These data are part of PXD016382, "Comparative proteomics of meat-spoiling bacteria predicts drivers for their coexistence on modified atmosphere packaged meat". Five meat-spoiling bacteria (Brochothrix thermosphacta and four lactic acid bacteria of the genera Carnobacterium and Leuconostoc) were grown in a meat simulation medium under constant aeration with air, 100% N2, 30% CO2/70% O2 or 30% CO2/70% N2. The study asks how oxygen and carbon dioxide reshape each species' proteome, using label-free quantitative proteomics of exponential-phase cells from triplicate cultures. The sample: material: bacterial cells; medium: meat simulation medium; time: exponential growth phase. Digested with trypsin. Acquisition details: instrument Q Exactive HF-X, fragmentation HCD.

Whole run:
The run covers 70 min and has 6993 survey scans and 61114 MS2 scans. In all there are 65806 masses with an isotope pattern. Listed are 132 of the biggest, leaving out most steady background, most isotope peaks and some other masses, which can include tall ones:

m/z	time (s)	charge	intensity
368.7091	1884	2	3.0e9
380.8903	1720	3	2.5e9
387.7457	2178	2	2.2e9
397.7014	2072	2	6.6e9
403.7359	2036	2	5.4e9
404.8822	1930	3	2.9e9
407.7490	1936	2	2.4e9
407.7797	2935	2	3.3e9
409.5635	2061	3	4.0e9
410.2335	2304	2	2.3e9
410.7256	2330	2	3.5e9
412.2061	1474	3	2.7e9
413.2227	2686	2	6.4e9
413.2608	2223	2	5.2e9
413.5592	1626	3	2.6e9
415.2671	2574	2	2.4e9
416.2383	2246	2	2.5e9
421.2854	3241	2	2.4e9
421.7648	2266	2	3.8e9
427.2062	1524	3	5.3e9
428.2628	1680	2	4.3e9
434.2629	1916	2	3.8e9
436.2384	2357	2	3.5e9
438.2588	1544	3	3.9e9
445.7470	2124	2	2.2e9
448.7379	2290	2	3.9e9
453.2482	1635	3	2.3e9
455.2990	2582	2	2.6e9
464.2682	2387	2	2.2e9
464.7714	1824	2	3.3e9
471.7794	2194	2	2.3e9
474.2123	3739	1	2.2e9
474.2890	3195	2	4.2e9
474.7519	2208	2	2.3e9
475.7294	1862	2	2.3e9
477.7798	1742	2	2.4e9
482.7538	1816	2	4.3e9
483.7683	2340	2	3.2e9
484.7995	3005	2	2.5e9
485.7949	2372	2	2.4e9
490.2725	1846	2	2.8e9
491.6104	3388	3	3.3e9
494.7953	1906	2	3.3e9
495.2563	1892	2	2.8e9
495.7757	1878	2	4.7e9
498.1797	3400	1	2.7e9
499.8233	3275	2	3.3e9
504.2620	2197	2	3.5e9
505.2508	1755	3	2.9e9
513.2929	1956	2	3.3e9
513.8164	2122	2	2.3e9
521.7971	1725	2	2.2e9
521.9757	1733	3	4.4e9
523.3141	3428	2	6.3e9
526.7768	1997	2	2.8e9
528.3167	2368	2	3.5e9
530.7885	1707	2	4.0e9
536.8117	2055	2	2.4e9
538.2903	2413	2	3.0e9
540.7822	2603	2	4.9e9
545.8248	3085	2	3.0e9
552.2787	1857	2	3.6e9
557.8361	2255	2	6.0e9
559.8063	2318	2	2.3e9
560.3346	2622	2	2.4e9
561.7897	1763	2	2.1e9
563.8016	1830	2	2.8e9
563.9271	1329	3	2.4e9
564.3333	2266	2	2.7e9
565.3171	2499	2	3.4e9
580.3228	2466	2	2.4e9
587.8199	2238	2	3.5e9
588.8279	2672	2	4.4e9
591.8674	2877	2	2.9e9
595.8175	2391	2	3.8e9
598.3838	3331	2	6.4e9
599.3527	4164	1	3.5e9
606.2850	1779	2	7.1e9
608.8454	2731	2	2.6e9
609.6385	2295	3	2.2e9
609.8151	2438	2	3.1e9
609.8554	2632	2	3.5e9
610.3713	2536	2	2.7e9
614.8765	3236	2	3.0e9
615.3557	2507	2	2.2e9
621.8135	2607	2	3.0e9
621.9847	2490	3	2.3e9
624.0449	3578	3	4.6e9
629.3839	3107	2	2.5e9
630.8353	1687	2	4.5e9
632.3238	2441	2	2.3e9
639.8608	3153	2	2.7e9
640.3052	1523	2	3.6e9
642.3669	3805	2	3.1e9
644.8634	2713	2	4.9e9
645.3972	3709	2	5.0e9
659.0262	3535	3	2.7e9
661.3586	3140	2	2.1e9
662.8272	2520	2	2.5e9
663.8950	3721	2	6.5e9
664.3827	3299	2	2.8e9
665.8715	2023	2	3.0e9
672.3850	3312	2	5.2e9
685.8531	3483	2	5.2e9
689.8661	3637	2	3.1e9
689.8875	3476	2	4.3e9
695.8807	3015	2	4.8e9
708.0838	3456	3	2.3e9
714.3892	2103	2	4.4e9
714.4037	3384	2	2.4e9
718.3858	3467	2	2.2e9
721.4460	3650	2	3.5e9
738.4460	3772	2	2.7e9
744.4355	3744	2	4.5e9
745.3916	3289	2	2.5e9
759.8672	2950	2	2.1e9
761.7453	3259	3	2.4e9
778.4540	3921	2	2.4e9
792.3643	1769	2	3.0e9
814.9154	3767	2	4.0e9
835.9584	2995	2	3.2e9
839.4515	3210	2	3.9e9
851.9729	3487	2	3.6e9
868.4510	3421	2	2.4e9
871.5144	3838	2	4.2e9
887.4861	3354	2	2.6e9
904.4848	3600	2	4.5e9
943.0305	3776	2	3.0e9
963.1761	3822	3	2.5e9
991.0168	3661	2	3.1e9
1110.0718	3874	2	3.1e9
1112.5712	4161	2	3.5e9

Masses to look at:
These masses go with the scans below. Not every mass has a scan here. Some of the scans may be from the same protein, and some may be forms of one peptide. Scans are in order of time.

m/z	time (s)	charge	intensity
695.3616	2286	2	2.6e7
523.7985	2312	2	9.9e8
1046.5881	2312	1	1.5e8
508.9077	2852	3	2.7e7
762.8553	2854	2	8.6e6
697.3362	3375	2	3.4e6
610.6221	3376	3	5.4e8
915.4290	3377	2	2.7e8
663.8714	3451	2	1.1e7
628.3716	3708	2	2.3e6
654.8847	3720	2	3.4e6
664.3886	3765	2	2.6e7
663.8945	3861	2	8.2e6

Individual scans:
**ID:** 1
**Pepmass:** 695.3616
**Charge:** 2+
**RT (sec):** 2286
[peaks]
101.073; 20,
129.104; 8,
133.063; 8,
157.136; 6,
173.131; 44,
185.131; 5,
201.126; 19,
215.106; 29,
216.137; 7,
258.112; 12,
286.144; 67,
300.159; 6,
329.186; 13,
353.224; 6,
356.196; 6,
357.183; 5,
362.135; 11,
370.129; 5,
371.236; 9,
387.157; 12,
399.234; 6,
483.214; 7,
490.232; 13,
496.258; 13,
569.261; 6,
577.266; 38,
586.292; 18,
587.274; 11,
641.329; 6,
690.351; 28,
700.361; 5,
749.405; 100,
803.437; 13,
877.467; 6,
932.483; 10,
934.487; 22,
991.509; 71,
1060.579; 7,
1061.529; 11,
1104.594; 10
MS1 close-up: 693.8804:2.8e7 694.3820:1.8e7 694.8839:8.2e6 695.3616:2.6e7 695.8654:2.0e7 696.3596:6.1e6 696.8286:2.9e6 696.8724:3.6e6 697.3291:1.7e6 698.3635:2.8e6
Plausible peptides:
- SIQEEIISKN[Deamidated]GGN: highly likely
Interpreted peaks: 173.131 a2, 577.266 y6, 690.351 y7, 101.073 imm Q, 201.126 b2, 586.292 y11-H2O 2+, 803.437 y8, 490.232 y5, 329.186 b3, 387.157 internal-QEE, 1061.529 y10, 362.135 y4, 587.274 b5, 932.483 y9, 133.063 y1, 569.261 b5-H2O, 700.361 b6

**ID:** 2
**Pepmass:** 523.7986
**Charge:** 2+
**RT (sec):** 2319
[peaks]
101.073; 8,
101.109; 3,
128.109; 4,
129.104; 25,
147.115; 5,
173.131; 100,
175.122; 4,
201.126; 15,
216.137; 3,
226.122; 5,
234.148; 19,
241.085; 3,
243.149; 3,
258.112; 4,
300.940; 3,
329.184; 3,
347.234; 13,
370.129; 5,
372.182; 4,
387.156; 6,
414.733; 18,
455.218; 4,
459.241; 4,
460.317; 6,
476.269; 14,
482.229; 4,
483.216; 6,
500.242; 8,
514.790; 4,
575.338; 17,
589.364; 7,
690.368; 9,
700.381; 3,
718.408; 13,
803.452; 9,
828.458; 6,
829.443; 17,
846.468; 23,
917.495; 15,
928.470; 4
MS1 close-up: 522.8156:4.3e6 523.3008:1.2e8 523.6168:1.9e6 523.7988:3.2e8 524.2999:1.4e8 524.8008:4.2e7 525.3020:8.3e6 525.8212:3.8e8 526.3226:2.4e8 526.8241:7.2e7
Against scan 1, the neutral mass is about 343.13 Da lighter. The peaks in common include scan 1's b2 and b3. Moved by the same mass: that scan's y7 to 347.234 (y3 here), y8 to 460.317 (y4 here), y9 to 589.364 (y5 here), y10 to 718.408 (y6 here).
Plausible peptides:
- SIQEEIISK: almost certain
Interpreted peaks: 173.131 a2, 129.104 y1-H2O, 846.468 y7, 234.148 y2, 414.733 y7-H2O 2+, 829.443 y7-NH3, 201.126 b2, 347.234 y3, 718.408 y6, 101.073 imm Q, 500.242 internal-IQEE, 589.364 y5, 460.317 y4, 387.156 internal-QEE, 828.458 y7-H2O, 147.115 y1, 372.182 internal-EEI, 258.112 internal-QE, 514.790 prec-H2O 2+, 329.184 b3, 216.137 y2-H2O, 101.109 imm K

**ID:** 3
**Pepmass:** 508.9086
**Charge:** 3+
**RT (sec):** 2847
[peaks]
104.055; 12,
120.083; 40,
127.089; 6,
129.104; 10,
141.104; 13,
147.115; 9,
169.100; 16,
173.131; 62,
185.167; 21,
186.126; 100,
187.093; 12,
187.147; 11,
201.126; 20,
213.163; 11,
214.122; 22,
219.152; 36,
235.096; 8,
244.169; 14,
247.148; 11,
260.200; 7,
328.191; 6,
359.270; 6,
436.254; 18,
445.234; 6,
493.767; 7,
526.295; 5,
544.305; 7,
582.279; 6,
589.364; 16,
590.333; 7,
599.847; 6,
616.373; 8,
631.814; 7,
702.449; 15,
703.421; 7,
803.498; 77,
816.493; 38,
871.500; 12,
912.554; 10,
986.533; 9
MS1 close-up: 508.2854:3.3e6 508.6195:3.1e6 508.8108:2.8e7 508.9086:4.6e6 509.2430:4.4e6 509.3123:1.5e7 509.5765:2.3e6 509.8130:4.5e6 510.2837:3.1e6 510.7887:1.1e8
Plausible peptides:
- MMVFDHYEDLPK: about even
Interpreted peaks: 120.083 imm F, 244.169 y2, 104.055 imm M, 147.115 y1, 235.096 a2, 631.814 y10 2+, 582.279 y9 2+

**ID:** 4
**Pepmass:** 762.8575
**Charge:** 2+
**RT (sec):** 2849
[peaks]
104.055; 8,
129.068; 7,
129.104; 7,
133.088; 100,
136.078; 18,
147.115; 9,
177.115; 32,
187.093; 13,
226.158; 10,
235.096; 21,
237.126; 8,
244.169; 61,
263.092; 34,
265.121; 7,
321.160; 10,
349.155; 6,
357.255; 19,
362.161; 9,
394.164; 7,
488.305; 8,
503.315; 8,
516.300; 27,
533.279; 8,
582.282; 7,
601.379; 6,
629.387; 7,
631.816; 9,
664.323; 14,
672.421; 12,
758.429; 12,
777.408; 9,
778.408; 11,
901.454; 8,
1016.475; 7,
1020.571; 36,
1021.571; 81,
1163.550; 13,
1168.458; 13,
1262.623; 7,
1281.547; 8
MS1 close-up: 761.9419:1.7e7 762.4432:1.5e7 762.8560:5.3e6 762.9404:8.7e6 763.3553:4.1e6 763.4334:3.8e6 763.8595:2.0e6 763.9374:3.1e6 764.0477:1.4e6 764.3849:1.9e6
Plausible peptides:
- MMVFDHYEDLPK: almost certain
Interpreted peaks: 244.169 y2, 263.092 b2, 235.096 a2, 357.255 y3, 136.078 imm Y, 1163.550 y9, 1168.458 b9, 226.158 y2-H2O, 362.161 b3, 147.115 y1, 631.816 y10 2+, 104.055 imm M, 1281.547 b10, 901.454 y7, 129.104 y1-H2O, 1016.475 y8, 1262.623 y10, 582.282 y9 2+

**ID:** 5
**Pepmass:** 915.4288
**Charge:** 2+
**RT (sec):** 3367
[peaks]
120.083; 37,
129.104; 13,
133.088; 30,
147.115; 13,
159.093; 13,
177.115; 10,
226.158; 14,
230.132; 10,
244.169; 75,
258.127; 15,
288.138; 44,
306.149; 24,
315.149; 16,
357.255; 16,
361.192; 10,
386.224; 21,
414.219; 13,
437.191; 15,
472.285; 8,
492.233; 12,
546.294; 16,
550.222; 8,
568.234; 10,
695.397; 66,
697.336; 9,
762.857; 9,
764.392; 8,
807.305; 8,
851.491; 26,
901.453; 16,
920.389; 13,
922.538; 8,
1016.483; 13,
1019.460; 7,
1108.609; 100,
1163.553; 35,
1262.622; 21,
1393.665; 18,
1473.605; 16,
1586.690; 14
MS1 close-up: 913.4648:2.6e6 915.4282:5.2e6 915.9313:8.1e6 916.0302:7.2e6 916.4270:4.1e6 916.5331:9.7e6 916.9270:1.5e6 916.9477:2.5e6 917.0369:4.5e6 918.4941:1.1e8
Relative to scan 4, the neutral mass is about 305.14 Da heavier. Recurring here: that scan's y1, y2, y3, y7, y8, y9 and y10. Shifted by that mass: scan 4's b2 to 568.234 (b5 here), b9 to 1473.605 (b12 here), b10 to 1586.690 (b13 here).
Plausible peptides:
- GTFMMVFDHYEDLPK: almost certain
Interpreted peaks: 244.169 y2, 288.138 b3-H2O, 120.083 imm F, 1163.553 y9, 306.149 b3, 1262.622 y10, 1393.665 y11, 357.255 y3, 1473.605 b12, 901.453 y7, 437.191 b4, 226.158 y2-H2O, 1586.690 b13, 147.115 y1, 1016.483 y8, 129.104 y1-H2O, 568.234 b5, 697.336 y11 2+, 762.857 y12 2+, 764.392 y6, 550.222 b5-H2O, 472.285 y4

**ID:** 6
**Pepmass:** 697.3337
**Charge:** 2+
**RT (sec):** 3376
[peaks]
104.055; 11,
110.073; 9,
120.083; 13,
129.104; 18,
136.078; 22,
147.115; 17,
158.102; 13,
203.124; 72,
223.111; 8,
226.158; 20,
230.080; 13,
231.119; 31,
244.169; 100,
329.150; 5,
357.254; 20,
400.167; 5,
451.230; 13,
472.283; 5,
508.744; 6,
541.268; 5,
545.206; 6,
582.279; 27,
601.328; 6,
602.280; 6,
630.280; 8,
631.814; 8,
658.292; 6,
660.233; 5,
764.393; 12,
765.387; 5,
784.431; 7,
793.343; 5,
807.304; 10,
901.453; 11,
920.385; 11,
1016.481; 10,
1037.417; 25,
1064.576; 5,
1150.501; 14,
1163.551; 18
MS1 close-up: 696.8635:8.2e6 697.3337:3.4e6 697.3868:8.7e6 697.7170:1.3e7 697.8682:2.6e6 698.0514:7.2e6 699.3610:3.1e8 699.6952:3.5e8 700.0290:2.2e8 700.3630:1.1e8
Against scan 4, the neutral mass is about 131.05 Da lighter. Recurring here: that scan's y1, y2, y3, y7, y8, y9, y9 2+ and y10 2+. Shifted by that mass: scan 4's b3 to 231.119 (b2 here), b9 to 1037.417 (b8 here), b10 to 1150.501 (b9 here).
Plausible peptides:
- MVFDHYEDLPK: almost certain
Interpreted peaks: 244.169 y2, 203.124 a2, 231.119 b2, 582.279 y9 2+, 1037.417 b8, 136.078 imm Y, 226.158 y2-H2O, 357.254 y3, 129.104 y1-H2O, 1163.551 y9, 147.115 y1, 1150.501 b9, 120.083 imm F, 451.230 y7 2+, 764.393 y6, 901.453 y7, 104.055 imm M, 1016.481 y8, 110.073 imm H, 630.280 b5, 631.814 y10 2+, 508.744 y8 2+, 545.206 internal-DHYE, 602.280 a5, 601.328 y5, 793.343 b6, 472.283 y4, 400.167 internal-FDH

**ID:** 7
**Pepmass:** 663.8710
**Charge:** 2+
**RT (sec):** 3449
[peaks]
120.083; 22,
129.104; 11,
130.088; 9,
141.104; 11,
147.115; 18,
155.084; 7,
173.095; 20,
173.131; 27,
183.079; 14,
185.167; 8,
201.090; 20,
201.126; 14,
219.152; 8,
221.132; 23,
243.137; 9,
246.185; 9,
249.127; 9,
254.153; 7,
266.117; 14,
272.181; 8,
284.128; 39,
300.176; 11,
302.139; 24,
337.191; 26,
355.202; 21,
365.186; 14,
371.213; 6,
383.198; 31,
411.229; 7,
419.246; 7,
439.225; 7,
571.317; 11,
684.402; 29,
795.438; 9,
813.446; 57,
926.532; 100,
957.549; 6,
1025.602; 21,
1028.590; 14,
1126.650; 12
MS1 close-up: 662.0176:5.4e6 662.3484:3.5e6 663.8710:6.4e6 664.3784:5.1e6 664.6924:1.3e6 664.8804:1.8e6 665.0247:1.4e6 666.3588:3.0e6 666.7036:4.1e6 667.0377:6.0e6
Plausible peptides:
- EATVLELN[Ammonia-loss]DLVK: more likely than not
Interpreted peaks: 926.532 y8, 813.446 y7, 284.128 b3-H2O, 383.198 b4-H2O, 684.402 y6, 173.131 internal-TV-CO, 302.139 b3, 1025.602 y9, 201.090 b2, 173.095 a2, 147.115 y1, 183.079 b2-H2O, 201.126 internal-TV, 1126.650 y10, 129.104 y1-H2O, 571.317 y5, 246.185 y2, 795.438 y7-H2O, 130.088 y1-NH3, 243.137 internal-LE, 439.225 internal-LN[Ammonia-loss]DL

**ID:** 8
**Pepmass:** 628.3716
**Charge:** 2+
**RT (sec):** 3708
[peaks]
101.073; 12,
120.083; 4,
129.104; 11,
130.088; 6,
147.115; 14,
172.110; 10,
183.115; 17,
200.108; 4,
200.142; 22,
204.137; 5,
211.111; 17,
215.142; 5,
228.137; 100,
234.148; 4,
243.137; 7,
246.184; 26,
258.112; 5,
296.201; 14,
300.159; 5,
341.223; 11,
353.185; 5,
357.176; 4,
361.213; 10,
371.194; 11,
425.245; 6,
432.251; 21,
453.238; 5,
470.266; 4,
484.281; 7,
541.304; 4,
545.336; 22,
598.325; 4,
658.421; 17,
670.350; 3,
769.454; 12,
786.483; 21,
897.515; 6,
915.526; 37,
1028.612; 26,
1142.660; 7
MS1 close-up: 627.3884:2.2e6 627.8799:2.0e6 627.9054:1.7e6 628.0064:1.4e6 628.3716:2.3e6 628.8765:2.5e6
Plausible peptides:
- LNIEQIIADVK: almost certain
Interpreted peaks: 228.137 b2, 915.526 y8, 1028.612 y9, 246.184 y2, 200.142 a2, 545.336 y5, 432.251 y4, 786.483 y7, 658.421 y6, 211.111 b2-NH3, 147.115 y1, 769.454 y7-NH3, 101.073 imm Q, 129.104 y1-H2O, 341.223 b3, 361.213 y3, 1142.660 y10, 243.137 internal-IE, 484.281 internal-IEQI, 130.088 y1-NH3, 897.515 y8-H2O, 258.112 internal-EQ, 215.142 internal-IE-CO, 300.159 internal-IAD, 453.238 b4-NH3, 598.325 b5, 470.266 b4

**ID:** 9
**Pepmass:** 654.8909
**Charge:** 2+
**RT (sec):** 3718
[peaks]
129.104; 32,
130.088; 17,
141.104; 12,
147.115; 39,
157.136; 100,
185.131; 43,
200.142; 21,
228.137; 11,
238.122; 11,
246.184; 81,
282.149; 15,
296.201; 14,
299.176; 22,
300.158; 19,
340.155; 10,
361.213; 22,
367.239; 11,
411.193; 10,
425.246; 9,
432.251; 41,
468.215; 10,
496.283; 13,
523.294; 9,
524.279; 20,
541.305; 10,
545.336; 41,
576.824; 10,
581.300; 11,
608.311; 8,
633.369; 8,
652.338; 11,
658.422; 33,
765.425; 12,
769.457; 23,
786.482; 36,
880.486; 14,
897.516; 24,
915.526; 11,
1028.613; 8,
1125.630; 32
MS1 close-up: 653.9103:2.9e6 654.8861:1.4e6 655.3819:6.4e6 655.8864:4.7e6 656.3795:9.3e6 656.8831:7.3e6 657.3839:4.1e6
Against scan 8, this peptide measures about 53.04 Da heavier. The peaks in common include that scan's y1, y2, y3, y4, y5, y6 and y7. Shifted by that mass: scan 8's b4 to 523.294 (b5 here).
Plausible peptides:
- ALNIE[Dehydrated]QIIADVK: highly likely
Interpreted peaks: 157.136 a2, 246.184 y2, 185.131 b2, 432.251 y4, 545.336 y5, 147.115 y1, 786.482 y7, 658.422 y6, 129.104 y1-H2O, 897.516 y8, 769.457 y7-NH3, 299.176 b3, 361.213 y3, 200.142 internal-LN-CO, 300.158 internal-IAD, 130.088 y1-NH3, 282.149 b3-NH3, 880.486 y8-NH3, 228.137 internal-LN, 523.294 b5

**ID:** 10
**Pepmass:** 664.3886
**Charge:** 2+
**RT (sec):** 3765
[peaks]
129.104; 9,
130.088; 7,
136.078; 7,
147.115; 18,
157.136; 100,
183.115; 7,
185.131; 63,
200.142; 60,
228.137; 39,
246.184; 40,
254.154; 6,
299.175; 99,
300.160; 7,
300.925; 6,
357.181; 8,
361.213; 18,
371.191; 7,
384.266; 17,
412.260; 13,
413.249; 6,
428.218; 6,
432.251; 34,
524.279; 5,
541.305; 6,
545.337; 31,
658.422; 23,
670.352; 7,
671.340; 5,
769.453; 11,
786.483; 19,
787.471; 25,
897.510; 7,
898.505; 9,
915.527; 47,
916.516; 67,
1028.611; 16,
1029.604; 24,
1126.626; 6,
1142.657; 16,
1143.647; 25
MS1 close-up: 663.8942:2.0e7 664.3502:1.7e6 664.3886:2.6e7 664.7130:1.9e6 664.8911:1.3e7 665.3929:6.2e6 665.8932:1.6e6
Plausible peptides:
- ALNIEQ[Deamidated]IIADVK: about even
- ALNIEQIIADVK as its M+1 isotope: less likely
- ALN[Deamidated]IEQIIADVK: less likely
Interpreted peaks (best match): 157.136 a2, 299.175 b3, 916.516 y8, 185.131 b2, 200.142 internal-LN-CO, 246.184 y2, 228.137 internal-LN, 432.251 y4, 545.337 y5, 1143.647 y10, 787.471 y7, 1029.604 y9, 658.422 y6, 361.213 y3, 147.115 y1, 384.266 a4, 412.260 b4, 769.453 y7-H2O, 129.104 y1-H2O, 898.505 y8-H2O, 357.181 internal-NIE, 300.160 internal-IAD, 670.352 b6, 130.088 y1-NH3, 541.305 b5, 524.279 b5-NH3

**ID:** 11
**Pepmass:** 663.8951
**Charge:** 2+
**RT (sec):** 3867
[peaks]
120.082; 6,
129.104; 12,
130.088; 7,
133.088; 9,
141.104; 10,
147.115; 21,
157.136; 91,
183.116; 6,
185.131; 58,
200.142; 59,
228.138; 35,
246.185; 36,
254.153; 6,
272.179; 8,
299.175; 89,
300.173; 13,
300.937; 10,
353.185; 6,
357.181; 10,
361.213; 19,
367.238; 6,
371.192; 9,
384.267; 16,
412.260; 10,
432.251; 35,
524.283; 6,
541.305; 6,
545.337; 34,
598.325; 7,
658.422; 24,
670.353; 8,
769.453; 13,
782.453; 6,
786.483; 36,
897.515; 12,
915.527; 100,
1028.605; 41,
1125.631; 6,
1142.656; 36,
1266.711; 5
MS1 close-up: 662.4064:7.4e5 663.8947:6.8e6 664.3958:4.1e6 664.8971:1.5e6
Relative to scan 9, the neutral mass is about 18.01 Da heavier. The peaks in common include that scan's b3, y1, y2, y3, y4, y5, y6 and y7. Shifted by that mass: that scan's b5 to 541.305, y8 to 915.527.
Plausible peptides:
- ALNIEQIIADVK: almost certain
Interpreted peaks: 915.527 y8, 157.136 a2, 299.175 b3, 200.142 internal-LN-CO, 185.131 b2, 1028.605 y9, 1142.656 y10, 786.483 y7, 246.185 y2, 228.138 internal-LN, 432.251 y4, 545.337 y5, 658.422 y6, 147.115 y1, 361.213 y3, 384.267 a4, 769.453 y7-NH3, 897.515 y8-H2O, 129.104 y1-H2O, 412.260 b4, 357.181 internal-NIE, 130.088 y1-NH3, 524.283 b5-NH3, 1125.631 y10-NH3, 541.305 b5, 782.453 b7

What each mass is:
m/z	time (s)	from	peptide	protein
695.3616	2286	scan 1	SIQEEIISKN[Deamidated]GGN	fusA
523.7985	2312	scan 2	SIQEEIISK	fusA
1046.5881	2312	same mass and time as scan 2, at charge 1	SIQEEIISK	fusA
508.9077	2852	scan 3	MMVFDHYEDLPK (only a guess)	fusA, if the peptide is right
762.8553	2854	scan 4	MMVFDHYEDLPK	fusA
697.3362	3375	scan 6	MVFDHYEDLPK	fusA
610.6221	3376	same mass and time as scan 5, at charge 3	GTFMMVFDHYEDLPK	fusA
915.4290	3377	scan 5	GTFMMVFDHYEDLPK	fusA
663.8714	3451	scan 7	EATVLELN[Ammonia-loss]DLVK (uncertain)	rplL, if the peptide is right
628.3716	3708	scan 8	LNIEQIIADVK	rplL
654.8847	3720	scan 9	ALNIE[Dehydrated]QIIADVK	rplL
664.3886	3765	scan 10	ALNIEQ[Deamidated]IIADVK (modification uncertain)	rplL
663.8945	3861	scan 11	ALNIEQIIADVK	rplL

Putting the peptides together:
- Scans 1, 2, 4, 5 and 6: 5 peptides of Elongation factor G (fusA, A0A2R7ZU98). These scans cover residues 666-693 of its 693 residues. Scan 3 may belong here too.
- Scans 8, 9, 10 and 11: 2 peptides of Large ribosomal subunit protein bL12 (rplL, A0A2R7ZU75). These scans cover residues 2-13 of its 121 residues. Scan 7 may belong here too.